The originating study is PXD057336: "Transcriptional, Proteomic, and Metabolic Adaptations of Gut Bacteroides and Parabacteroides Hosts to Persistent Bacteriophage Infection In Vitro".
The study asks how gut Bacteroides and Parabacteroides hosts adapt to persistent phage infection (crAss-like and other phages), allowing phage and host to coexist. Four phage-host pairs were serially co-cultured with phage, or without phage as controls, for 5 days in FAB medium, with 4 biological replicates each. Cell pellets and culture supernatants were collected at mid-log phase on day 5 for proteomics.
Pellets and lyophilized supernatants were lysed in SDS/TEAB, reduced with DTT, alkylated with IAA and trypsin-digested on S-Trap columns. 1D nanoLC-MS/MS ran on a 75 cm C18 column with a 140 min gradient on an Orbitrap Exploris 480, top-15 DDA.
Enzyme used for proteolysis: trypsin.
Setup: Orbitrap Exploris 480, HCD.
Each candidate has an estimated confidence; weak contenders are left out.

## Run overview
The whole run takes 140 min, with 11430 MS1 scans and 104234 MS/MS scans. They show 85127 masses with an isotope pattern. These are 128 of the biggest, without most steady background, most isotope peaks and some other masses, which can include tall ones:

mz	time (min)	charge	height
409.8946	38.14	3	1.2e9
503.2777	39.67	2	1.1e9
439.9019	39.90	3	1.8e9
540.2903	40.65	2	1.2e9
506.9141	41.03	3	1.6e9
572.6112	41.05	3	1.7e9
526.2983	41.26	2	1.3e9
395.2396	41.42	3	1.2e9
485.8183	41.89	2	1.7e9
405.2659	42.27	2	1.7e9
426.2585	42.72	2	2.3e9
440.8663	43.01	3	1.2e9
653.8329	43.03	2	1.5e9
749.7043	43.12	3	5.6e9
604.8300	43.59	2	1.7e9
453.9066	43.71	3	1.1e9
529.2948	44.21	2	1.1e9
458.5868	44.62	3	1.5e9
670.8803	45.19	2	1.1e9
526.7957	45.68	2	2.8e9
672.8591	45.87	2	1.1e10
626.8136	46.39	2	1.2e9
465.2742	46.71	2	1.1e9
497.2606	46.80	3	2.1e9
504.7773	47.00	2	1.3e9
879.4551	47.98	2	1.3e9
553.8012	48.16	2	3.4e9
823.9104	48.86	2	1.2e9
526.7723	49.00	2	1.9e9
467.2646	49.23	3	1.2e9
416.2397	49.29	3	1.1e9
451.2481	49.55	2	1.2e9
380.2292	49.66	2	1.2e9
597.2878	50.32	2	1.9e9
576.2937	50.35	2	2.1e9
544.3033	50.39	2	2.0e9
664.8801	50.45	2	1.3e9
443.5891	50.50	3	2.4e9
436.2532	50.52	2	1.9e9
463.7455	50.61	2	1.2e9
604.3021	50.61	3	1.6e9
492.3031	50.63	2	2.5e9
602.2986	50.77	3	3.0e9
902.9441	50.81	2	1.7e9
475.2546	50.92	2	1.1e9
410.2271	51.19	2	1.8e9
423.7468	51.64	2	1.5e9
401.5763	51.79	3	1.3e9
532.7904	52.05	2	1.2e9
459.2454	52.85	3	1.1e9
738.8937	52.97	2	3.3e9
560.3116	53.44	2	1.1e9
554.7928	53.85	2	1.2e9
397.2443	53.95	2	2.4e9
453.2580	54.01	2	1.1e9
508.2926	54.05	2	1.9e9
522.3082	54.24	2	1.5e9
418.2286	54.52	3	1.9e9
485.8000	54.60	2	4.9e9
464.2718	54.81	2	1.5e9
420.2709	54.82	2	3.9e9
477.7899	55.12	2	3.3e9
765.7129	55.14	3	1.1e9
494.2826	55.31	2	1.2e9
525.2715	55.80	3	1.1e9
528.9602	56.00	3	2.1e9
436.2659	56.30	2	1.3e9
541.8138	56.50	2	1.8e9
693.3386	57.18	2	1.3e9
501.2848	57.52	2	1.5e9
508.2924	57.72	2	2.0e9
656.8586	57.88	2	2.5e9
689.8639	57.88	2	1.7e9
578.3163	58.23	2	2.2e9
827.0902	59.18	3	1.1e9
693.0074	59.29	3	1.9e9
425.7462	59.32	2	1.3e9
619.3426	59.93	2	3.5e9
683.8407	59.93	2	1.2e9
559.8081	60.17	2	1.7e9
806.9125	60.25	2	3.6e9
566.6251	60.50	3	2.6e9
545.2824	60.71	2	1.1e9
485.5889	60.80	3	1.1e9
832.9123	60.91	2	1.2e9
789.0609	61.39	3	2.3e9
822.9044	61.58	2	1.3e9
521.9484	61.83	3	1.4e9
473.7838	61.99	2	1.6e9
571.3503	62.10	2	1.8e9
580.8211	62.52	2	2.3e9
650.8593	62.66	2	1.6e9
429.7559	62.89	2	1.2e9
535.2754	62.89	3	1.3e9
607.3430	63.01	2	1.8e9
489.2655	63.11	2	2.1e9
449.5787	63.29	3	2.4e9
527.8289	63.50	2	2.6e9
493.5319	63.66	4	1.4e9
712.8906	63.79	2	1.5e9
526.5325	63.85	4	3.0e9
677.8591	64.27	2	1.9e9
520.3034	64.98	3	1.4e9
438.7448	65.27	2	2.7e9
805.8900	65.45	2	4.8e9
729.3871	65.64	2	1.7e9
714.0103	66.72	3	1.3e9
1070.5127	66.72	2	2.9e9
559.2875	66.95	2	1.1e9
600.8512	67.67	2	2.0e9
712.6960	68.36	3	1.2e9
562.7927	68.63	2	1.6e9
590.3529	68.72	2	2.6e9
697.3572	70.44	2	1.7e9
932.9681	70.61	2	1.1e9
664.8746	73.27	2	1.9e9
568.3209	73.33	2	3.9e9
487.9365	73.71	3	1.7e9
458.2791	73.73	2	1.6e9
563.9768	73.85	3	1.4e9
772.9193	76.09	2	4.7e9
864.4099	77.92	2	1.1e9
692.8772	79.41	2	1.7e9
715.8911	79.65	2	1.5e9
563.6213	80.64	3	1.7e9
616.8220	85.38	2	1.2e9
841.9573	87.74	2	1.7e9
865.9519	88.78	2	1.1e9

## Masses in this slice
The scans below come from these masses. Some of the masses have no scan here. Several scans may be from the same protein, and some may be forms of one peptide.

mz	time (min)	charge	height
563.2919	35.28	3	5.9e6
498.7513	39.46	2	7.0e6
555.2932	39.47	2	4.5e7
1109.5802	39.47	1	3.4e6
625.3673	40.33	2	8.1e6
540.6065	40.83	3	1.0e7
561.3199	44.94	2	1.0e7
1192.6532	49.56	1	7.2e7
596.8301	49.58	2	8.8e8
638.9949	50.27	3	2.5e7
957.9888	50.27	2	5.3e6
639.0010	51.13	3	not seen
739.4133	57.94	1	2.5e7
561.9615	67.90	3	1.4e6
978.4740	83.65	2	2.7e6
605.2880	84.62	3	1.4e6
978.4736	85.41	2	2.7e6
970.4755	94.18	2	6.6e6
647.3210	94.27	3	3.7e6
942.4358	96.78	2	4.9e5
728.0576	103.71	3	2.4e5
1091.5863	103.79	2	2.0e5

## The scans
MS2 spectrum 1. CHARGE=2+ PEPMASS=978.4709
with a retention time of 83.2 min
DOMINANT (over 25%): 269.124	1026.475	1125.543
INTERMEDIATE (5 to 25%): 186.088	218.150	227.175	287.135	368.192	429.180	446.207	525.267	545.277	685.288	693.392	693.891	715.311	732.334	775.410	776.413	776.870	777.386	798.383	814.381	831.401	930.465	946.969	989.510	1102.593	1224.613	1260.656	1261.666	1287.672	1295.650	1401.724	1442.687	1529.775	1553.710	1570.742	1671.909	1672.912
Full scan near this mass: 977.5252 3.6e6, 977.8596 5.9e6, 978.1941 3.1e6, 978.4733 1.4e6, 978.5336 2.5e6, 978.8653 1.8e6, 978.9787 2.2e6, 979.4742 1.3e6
Likeliest peptide: NATVQM[Oxidation]AVVPMLC[Carbamidomethyl]GSSFK
ID confidence: very high
Lower-ranked matches: -
Protein: Elongation factor G (fusA, Q8A474, Bacteroides thetaiotaomicron)
Peak identities:
* 1026.475 = y9
* 1125.543 = y10
* 269.124 = b3-H2O
* 1295.650 = y12
* 1224.613 = y11
* 368.192 = b4-H2O
* 1442.687 = y13
* 186.088 = b2
* 287.135 = b3
* 1570.742 = y14
* 831.401 = b8
* 732.334 = b7
* 798.383 = y7
* 814.381 = b8-NH3
* 776.870 = y14-H2O(2+)
* 446.207 = internal VQM[Oxidation]A
* 525.267 = y5
* 1553.710 = y14-NH3
* 715.311 = b7-NH3
* 930.465 = b9
Probable second peptide in the scan: ILVTGANGQLGNEMQVLAK, charge 2, m/z 978.53; its peaks: y2 218.150, b2 227.175, y9 989.510, y10 1102.593, y12 1287.672, y13 1401.724, y15 1529.775

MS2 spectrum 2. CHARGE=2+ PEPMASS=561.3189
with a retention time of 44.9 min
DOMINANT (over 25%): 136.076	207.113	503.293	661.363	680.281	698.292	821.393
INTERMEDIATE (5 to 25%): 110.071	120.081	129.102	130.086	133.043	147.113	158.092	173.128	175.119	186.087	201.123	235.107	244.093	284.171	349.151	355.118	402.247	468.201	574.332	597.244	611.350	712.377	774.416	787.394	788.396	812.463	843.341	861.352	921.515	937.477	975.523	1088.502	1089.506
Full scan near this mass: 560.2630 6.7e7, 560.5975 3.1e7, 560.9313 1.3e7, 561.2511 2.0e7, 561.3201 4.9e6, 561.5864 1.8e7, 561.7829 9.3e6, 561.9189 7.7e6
Likeliest peptide: TVNLREVYK
ID confidence: high
Lower-ranked matches: -
Protein: a variant or close relative of Elongation factor G (fusA, Q8A474, Bacteroides thetaiotaomicron)
Peak identities:
* 136.076 = imm(Y)
* 173.128 = a2
* 921.515 = y7
* 147.113 = y1
* 129.102 = y1-H2O
* 201.123 = b2
* 812.463 = b7
* 975.523 = b8
* 130.086 = y1-NH3
Probable second peptide in the scan: HGC[Carbamidomethyl]LETYC[Carbamidomethyl]SATGVAR, charge 3, m/z 561.25; its peaks: y1 175.119, b3 355.118, y4 402.247, b4 468.201, y5 503.293, y6 574.332, b5 597.244, y7 661.363, b6 698.292, y8 821.393, b7 861.352

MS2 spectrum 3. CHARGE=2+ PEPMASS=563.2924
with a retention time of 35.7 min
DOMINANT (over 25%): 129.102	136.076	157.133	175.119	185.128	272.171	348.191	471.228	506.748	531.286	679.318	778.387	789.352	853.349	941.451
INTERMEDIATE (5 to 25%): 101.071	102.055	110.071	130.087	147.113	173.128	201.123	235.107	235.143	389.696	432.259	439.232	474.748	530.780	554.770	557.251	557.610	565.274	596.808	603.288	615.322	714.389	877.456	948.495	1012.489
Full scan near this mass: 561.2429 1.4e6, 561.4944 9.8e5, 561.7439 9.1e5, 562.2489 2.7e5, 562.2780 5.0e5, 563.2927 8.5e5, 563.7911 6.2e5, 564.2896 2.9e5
Likeliest peptide: IAYVNKM[Oxidation]DR
ID confidence: very high
Lower-ranked matches: -
Protein: Elongation factor G (fusA, Q8A474, Bacteroides thetaiotaomicron)
Peak identities:
* 136.076 = imm(Y)
* 471.228 = y7(2+)
* 506.748 = y8(2+)
* 531.286 = prec-CH4SO(2+)
* 679.318 = y5
* 941.451 = y7
* 185.128 = b2
* 778.387 = y6
* 175.119 = y1
* 157.133 = a2
* 348.191 = b3
* 439.232 = y7-CH4SO(2+)
* 877.456 = y7-CH4SO
* 474.748 = y8-CH4SO(2+)
* 615.322 = y5-CH4SO
* 714.389 = y6-CH4SO
* 1012.489 = y8
* 389.696 = y6(2+)
* 565.274 = y4
* 554.770 = prec-NH3(2+)
* 948.495 = y8-CH4SO
* 235.107 = internal AY

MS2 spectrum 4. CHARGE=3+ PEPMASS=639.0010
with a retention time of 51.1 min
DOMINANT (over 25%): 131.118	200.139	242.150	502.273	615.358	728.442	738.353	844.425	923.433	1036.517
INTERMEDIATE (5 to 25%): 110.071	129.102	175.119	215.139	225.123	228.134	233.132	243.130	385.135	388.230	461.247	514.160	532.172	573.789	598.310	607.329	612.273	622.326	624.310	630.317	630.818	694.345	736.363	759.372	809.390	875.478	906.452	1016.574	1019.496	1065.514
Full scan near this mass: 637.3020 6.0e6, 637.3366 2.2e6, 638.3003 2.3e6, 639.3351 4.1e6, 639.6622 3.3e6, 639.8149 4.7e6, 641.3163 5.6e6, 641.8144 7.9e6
Likeliest peptide: NIGIMAHIDAGKTTTSER
ID confidence: high
Lower-ranked matches: -
Protein: Elongation factor G (fusA, Q8A474, Bacteroides thetaiotaomicron)
Peak identities:
* 1036.517 = b10
* 844.425 = y16(2+)
* 200.139 = a2
* 175.119 = y1
* 228.134 = b2
* 759.372 = y14(2+)
* 1065.514 = y10
* 110.071 = imm(H)
* 1019.496 = b10-NH3
Probable second peptide in the scan: EGSEM[Oxidation]LINNVR, charge 2, m/z 639.31; its peaks: y3 388.230, y4 502.273, y5 615.358, y6 728.442, y7 875.478

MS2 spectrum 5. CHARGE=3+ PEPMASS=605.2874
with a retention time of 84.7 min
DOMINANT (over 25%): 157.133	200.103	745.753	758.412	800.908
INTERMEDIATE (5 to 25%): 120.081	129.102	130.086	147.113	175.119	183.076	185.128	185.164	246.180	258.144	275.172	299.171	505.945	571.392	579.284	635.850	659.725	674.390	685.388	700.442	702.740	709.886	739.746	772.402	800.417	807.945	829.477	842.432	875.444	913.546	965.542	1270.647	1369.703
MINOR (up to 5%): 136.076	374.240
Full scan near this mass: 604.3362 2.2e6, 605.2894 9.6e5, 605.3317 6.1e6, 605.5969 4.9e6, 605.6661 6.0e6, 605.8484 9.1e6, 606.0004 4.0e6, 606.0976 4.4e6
Likeliest peptide: YFDDPSTITEEEVLR
ID confidence: low
Lower-ranked matches: -
Protein: Elongation factor G (fusA, Q8A474, Bacteroides thetaiotaomicron), if the peptide is right
Peak identities:
* 875.444 = y7
* 120.081 = imm(F)
* 175.119 = y1
* 136.076 = imm(Y)

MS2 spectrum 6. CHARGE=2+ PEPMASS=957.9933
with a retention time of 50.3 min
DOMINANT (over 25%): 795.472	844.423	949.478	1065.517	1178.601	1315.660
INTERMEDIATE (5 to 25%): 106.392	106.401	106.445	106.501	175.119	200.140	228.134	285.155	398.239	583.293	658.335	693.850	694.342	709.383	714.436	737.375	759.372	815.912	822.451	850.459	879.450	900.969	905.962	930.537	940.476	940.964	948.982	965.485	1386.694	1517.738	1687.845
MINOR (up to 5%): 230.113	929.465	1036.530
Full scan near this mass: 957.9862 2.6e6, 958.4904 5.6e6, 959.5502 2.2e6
Same neutral mass as scan 4, in a different charge state. Recurring here: scan 4's b2, b10, y1, y10, y14(2+) and y16(2+).
Likeliest peptide: NIGIMAHIDAGKTTTSER
ID confidence: very high
Lower-ranked matches: -
Protein: Elongation factor G (fusA, Q8A474, Bacteroides thetaiotaomicron)
Peak identities:
* 949.478 = prec-NH3(2+)
* 1065.517 = y10
* 844.423 = y16(2+)
* 1315.660 = y12
* 1178.601 = y11
* 1386.694 = y13
* 1517.738 = y14
* 285.155 = b3
* 759.372 = y14(2+)
* 737.375 = b7
* 228.134 = b2
* 948.982 = prec-H2O(2+)
* 658.335 = y12(2+)
* 850.459 = b8
* 693.850 = y13(2+)
* 694.342 = y6
* 175.119 = y1
* 398.239 = b4
* 200.140 = a2
* 965.485 = b9
* 879.450 = y8
* 583.293 = b6-NH3
* 900.969 = y17(2+)
* 1687.845 = y16
* 815.912 = y15(2+)
* 709.383 = a7
* 1036.530 = b10

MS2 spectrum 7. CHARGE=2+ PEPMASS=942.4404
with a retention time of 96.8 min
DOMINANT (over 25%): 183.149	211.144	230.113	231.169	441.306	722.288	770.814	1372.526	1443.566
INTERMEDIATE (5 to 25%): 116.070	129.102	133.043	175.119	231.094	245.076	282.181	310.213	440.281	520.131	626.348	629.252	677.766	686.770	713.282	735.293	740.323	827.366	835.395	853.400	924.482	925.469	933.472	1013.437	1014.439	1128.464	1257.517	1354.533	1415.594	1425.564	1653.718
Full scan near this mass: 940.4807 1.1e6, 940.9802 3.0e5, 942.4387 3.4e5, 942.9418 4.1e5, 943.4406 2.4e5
Likeliest peptide: DIHTGDTLC[Carbamidomethyl]DEDAPIVL
ID confidence: very high
Lower-ranked matches: -
Protein: a variant or close relative of Elongation factor G (fusA, Q8A474, Bacteroides thetaiotaomicron)
Peak identities:
* 1443.566 = b13
* 211.144 = internal PI
* 183.149 = internal PI-CO
* 770.814 = b14(2+)
* 231.169 = y2
* 722.288 = b13(2+)
* 441.306 = y4
* 1372.526 = b12
* 310.213 = internal PIV
* 686.770 = b12(2+)
* 1653.718 = b15
* 853.400 = b8
* 713.282 = b13-H2O(2+)
* 1425.564 = b13-H2O
* 1128.464 = b10
* 827.366 = b15(2+)
* 1014.439 = b9 isotope
* 1013.437 = b9
* 1257.517 = b11
* 835.395 = b8-H2O
* 520.131 = internal C[Carbamidomethyl]DED
* 740.323 = b7
* 1354.533 = b12-H2O
* 245.076 = internal DE
* 133.043 = imm(C(cam))
* 629.252 = b11(2+)
* 282.181 = internal API
* 677.766 = b12-H2O(2+)

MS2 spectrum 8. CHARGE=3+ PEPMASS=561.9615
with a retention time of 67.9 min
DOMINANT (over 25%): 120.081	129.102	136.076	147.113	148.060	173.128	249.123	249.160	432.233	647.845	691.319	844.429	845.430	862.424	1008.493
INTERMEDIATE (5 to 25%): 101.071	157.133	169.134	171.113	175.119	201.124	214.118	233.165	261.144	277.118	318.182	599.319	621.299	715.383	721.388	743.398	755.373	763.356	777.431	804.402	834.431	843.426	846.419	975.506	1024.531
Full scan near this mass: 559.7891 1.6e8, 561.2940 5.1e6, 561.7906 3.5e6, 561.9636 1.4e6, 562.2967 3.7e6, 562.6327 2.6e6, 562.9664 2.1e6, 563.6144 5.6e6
Likeliest peptide: EFIPSVQKGFTTAMK
ID confidence: high
Lower-ranked matches: -
Protein: a variant or close relative of Elongation factor G (fusA, Q8A474, Bacteroides thetaiotaomicron)
Peak identities:
* 120.081 = imm(F)
* 647.845 = y12(2+)
* 129.102 = y1-H2O
* 147.113 = y1
* 249.123 = a2
* 432.233 = y12(3+)
* 599.319 = y11(2+)
* 277.118 = b2
* 755.373 = y7
* 101.071 = imm(Q)

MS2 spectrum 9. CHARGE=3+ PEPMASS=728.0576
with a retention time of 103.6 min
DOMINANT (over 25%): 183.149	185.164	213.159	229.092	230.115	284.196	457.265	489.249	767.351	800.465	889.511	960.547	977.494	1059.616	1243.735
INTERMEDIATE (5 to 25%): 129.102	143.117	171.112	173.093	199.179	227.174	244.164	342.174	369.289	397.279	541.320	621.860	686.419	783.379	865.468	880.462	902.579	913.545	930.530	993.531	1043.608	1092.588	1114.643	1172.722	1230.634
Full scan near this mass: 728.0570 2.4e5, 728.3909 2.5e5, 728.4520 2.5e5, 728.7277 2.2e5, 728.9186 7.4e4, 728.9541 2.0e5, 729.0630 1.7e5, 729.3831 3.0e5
Likeliest peptide: AVLGANPC[Carbamidomethyl]PIVIPIGAEESFK
ID confidence: high
Lower-ranked matches: -
Protein: a variant or close relative of Elongation factor G (fusA, Q8A474, Bacteroides thetaiotaomicron)
Peak identities:
* 977.494 = y9
* 284.196 = b3
* 489.249 = y9(2+)
* 767.351 = y7
* 1092.588 = b11
* 171.112 = b2
* 129.102 = y1-H2O
* 783.379 = b8
* 143.117 = a2
Probable second peptide in the scan: IVAIVAPSILGQFK, charge 2, m/z 728.45; its peaks: b2 213.159, b4 397.279, y8 889.511, y9 960.547, y10 1059.616, y12 1243.735

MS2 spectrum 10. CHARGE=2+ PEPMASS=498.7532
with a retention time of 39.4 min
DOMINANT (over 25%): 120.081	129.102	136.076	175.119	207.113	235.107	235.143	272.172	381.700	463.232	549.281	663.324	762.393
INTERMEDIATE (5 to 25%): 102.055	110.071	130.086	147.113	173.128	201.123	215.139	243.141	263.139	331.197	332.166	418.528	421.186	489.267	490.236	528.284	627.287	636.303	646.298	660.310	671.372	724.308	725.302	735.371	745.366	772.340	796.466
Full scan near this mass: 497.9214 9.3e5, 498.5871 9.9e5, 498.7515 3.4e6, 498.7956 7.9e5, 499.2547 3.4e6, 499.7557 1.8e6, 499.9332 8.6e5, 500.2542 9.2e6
Likeliest peptide: AYVNKMDR
ID confidence: very high
Lower-ranked matches: -
Protein: Elongation factor G (fusA, Q8A474, Bacteroides thetaiotaomicron)
Peak identities:
* 207.113 = a2
* 663.324 = y5
* 136.076 = imm(Y)
* 762.393 = y6
* 235.107 = b2
* 381.700 = y6(2+)
* 175.119 = y1
* 463.232 = y7(2+)
* 235.143 = internal YV-CO
* 549.281 = y4
* 421.186 = y3
* 332.166 = y5(2+)
* 490.236 = prec-NH3(2+)
* 646.298 = y5-NH3
* 745.366 = y6-NH3
* 263.139 = internal YV

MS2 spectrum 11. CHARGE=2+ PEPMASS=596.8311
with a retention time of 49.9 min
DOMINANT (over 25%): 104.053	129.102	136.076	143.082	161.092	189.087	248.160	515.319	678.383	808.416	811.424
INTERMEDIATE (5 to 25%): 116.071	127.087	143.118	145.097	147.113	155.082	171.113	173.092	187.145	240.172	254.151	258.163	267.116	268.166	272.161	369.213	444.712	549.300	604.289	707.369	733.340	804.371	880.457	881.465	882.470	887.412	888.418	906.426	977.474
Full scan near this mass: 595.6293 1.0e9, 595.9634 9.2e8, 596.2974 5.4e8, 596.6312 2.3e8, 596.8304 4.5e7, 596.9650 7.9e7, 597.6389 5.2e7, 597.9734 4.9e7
Likeliest peptide: GITITSAATTTR
ID confidence: high
Lower-ranked matches: -
Protein: Elongation factor G (fusA, Q8A474, Bacteroides thetaiotaomicron)
Peak identities:
* 808.416 = y8
* 707.369 = y7
* 254.151 = b3-H2O
* 272.161 = b3
* 143.118 = a2
* 171.113 = b2
* 549.300 = y5
Probable second peptide in the scan: STTDKAEATAMYPGITK, charge 3, m/z 595.63; its peaks: y1 147.113, b2 189.087, y2 248.160, y5 515.319, y6 678.383, b7 733.340, b8 804.371, y8 880.457

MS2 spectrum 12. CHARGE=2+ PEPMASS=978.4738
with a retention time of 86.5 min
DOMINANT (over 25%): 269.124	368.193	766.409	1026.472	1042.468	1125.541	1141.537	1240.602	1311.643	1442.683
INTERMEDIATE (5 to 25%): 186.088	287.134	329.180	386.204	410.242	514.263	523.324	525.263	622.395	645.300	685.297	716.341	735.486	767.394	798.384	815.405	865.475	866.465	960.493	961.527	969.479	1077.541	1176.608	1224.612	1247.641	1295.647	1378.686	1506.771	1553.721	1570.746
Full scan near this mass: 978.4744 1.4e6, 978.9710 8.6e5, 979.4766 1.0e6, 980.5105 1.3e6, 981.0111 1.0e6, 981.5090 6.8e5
The same precursor as scan 1, but 3 min later. A modification may sit on another residue here, which would move the fragments between the two sites. Recurring here: that scan's b2, b3, y5, y7, y13 and y14.
Likeliest peptide: NATVQMAVVPM[Oxidation]LC[Carbamidomethyl]GSSFK
ID confidence: very high
Lower-ranked matches: -
Protein: Elongation factor G (fusA, Q8A474, Bacteroides thetaiotaomicron)
Peak identities:
* 1042.468 = y9
* 269.124 = b3-H2O
* 368.193 = b4-H2O
* 1141.537 = y10
* 1442.683 = y13
* 1311.643 = y12
* 1240.602 = y11
* 1570.746 = y14
* 186.088 = b2
* 287.134 = b3
* 798.384 = y7
* 1553.721 = y14-NH3
* 1077.541 = y10-CH4SO
* 685.297 = y6
* 815.405 = b8
* 1378.686 = y13-CH4SO
* 386.204 = b4
* 1247.641 = y12-CH4SO
* 969.479 = prec-H2O(2+)
* 514.263 = b5
* 716.341 = b7
* 1176.608 = y11-CH4SO
* 329.180 = internal TVQ
* 525.263 = y5
* 645.300 = b6

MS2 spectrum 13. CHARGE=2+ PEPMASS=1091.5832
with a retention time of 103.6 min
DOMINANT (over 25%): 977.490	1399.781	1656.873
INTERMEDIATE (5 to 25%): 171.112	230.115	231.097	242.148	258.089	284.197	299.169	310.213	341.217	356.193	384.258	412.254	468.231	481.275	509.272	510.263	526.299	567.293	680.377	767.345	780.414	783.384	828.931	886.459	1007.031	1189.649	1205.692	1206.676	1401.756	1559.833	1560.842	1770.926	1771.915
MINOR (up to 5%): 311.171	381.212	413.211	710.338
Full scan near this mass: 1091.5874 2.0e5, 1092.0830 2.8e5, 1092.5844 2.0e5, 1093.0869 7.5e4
Same neutral mass as scan 9, at another charge and at about the same time. Recurring here: that scan's b2, b3, b8, y7 and y9.
Likeliest peptide: AVLGANPC[Carbamidomethyl]PIVIPIGAEESFK
ID confidence: very high
Lower-ranked matches: -
Protein: a variant or close relative of Elongation factor G (fusA, Q8A474, Bacteroides thetaiotaomicron)
Peak identities:
* 977.490 = y9
* 1399.781 = y13
* 1656.873 = y15
* 526.299 = b6
* 1189.649 = y11
* 258.089 = internal PC[Carbamidomethyl]
* 412.254 = b5
* 767.345 = y7
* 356.193 = internal LGAN
* 828.931 = y15(2+)
* 680.377 = internal PC[Carbamidomethyl]PIVI
* 468.231 = internal PC[Carbamidomethyl]PI
* 509.272 = b6-NH3
* 171.112 = b2
* 567.293 = internal PC[Carbamidomethyl]PIV
* 384.258 = a5
* 341.217 = b4
* 284.197 = b3
* 783.384 = b8
* 1771.915 = y16 isotope
* 510.263 = y4
* 1205.692 = b12
* 310.213 = internal PIV
* 1560.842 = y14 isotope
* 1770.926 = y16
* 780.414 = y14(2+)
* 242.148 = internal LGA
* 1559.833 = y14
* 710.338 = y6
* 381.212 = y3

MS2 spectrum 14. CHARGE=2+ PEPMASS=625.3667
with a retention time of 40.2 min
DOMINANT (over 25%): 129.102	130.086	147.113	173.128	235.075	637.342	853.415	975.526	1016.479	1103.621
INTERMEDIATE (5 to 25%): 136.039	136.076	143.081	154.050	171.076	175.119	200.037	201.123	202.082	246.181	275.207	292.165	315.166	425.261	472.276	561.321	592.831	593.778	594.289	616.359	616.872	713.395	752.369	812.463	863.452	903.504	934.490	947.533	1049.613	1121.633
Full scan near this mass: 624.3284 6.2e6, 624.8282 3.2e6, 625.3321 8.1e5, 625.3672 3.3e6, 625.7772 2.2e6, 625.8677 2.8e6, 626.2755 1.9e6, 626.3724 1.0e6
Relative to scan 2, this peptide measures about 128.10 Da heavier. The peaks in common include that scan's b2, b7, b8 and y1. Moved by the same mass: scan 2's y7 to 1049.613 (y8 here).
Likeliest peptide: TVNLREVYKK
ID confidence: very high
Lower-ranked matches: -
Protein: a variant or close relative of Elongation factor G (fusA, Q8A474, Bacteroides thetaiotaomicron)
Peak identities:
* 129.102 = y1-H2O
* 147.113 = y1
* 975.526 = b8
* 1103.621 = b9
* 173.128 = a2
* 130.086 = y1-NH3
* 812.463 = b7
* 136.076 = imm(Y)
* 275.207 = y2
* 616.359 = prec-H2O(2+)
* 1049.613 = y8
* 201.123 = b2
* 315.166 = b3
* 947.533 = a8
* 713.395 = b6
Probable second peptide in the scan: SM[Oxidation]YTDPDHLR, charge 2, m/z 625.78; its peaks: y1 175.119, b2 235.075, y3 425.261, y5 637.342, y6 752.369, y7 853.415, y8 1016.479

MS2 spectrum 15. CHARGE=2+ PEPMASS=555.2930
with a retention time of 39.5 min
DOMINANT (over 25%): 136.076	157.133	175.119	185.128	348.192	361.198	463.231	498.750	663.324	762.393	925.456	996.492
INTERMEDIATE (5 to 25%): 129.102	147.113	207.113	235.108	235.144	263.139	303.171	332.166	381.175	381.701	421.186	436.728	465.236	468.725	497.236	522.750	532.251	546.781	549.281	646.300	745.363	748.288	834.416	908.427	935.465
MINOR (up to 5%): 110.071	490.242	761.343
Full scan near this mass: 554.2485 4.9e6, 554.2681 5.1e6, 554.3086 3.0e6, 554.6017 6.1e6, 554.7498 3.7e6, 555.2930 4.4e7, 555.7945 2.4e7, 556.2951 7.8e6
Compared with scan 3, this peptide measures about 16.00 Da lighter. Shared peaks include scan 3's b2, b3 and y1. Moved by the same mass, divided by the ion's charge: that scan's y4 to 549.281, y5 to 663.324, y6 to 762.393, y6(2+) to 381.701, y7 to 925.456.
Likeliest peptide: IAYVNKMDR
ID confidence: very high
Lower-ranked matches: -
Protein: Elongation factor G (fusA, Q8A474, Bacteroides thetaiotaomicron)
Peak identities:
* 463.231 = y7(2+)
* 925.456 = y7
* 498.750 = y8(2+)
* 663.324 = y5
* 136.076 = imm(Y)
* 762.393 = y6
* 185.128 = b2
* 157.133 = a2
* 996.492 = y8
* 175.119 = y1
* 348.192 = b3
* 549.281 = y4
* 235.144 = internal YV-CO
* 381.701 = y6(2+)
* 421.186 = y3
* 546.781 = prec-NH3(2+)
* 646.300 = y5-NH3
* 235.108 = internal AY
* 332.166 = y5(2+)
* 207.113 = internal AY-CO
* 532.251 = y4-NH3
* 263.139 = internal YV
* 745.363 = y6-NH3
* 908.427 = y7-NH3
* 935.465 = b8

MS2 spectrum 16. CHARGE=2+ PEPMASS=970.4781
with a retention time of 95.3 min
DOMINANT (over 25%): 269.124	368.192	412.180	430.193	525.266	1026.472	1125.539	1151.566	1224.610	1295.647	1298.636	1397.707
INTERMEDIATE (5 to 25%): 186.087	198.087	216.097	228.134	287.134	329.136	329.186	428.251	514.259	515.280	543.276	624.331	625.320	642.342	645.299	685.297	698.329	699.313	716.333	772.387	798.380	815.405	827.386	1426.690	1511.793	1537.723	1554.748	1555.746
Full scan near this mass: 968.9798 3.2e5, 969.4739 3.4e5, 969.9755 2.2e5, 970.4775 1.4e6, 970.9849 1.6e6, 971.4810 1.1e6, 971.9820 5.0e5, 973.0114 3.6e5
Against scan 1, this peptide measures about 15.99 Da lighter. Shared peaks include scan 1's b2, b3, y5, y7, y9, y10, y11 and y12. Moved by the same mass: that scan's b7 to 716.333, b8 to 815.405, y13 to 1426.690, y14 to 1554.748.
Likeliest peptide: NATVQMAVVPMLC[Carbamidomethyl]GSSFK
ID confidence: very high
Lower-ranked matches: -
Protein: Elongation factor G (fusA, Q8A474, Bacteroides thetaiotaomicron)
Peak identities:
* 1026.472 = y9
* 1125.539 = y10
* 525.266 = y5
* 269.124 = b3-H2O
* 1295.647 = y12
* 368.192 = b4-H2O
* 1224.610 = y11
* 1426.690 = y13
* 186.087 = b2
* 798.380 = y7
* 1555.746 = y14 isotope
* 287.134 = b3
* 1554.748 = y14
* 685.297 = y6
* 716.333 = b7
* 815.405 = b8
* 699.313 = b7-NH3
* 1537.723 = y14-NH3
* 645.299 = b6
* 228.134 = internal VQ
* 698.329 = b7-H2O
* 514.259 = b5
Probable second peptide in the scan: DVNTLVFPNLSSANSAYK, charge 2, m/z 970.49; its peaks: b4 430.193, b5 543.276, b6 642.342, y8 827.386, y11 1151.566, y12 1298.636, y13 1397.707

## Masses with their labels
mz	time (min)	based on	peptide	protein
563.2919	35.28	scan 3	IAYVNKM[Oxidation]DR	fusA
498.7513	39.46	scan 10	AYVNKMDR	fusA
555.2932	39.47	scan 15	IAYVNKMDR	fusA
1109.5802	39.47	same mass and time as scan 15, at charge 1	IAYVNKMDR	fusA
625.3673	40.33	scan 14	TVNLREVYKK	a variant or close relative of fusA
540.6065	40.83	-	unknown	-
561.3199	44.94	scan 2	TVNLREVYK	a variant or close relative of fusA
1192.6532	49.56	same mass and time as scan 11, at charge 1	GITITSAATTTR	fusA
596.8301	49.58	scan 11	GITITSAATTTR	fusA
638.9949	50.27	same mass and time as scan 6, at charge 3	NIGIMAHIDAGKTTTSER	fusA
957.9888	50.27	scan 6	NIGIMAHIDAGKTTTSER	fusA
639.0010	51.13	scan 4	NIGIMAHIDAGKTTTSER	fusA
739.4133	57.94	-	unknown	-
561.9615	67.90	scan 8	EFIPSVQKGFTTAMK	a variant or close relative of fusA
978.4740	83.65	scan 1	NATVQM[Oxidation]AVVPMLC[Carbamidomethyl]GSSFK	fusA
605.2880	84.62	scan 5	YFDDPSTITEEEVLR (uncertain)	fusA, if the peptide is right
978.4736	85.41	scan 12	NATVQMAVVPM[Oxidation]LC[Carbamidomethyl]GSSFK	fusA
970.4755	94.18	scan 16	NATVQMAVVPMLC[Carbamidomethyl]GSSFK	fusA
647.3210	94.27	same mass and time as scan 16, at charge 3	NATVQMAVVPMLC[Carbamidomethyl]GSSFK	fusA
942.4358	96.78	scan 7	DIHTGDTLC[Carbamidomethyl]DEDAPIVL	a variant or close relative of fusA
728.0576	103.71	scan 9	AVLGANPC[Carbamidomethyl]PIVIPIGAEESFK	a variant or close relative of fusA
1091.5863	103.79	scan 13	AVLGANPC[Carbamidomethyl]PIVIPIGAEESFK	a variant or close relative of fusA

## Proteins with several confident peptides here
- Scans 1, 2, 3, 4, 6, 7, 8, 9, 10, 11, 12, 13, 14, 15 and 16: 10 peptides of Elongation factor G (fusA, Q8A474, Bacteroides thetaiotaomicron) or of its close relatives. Scan 5 may belong here too.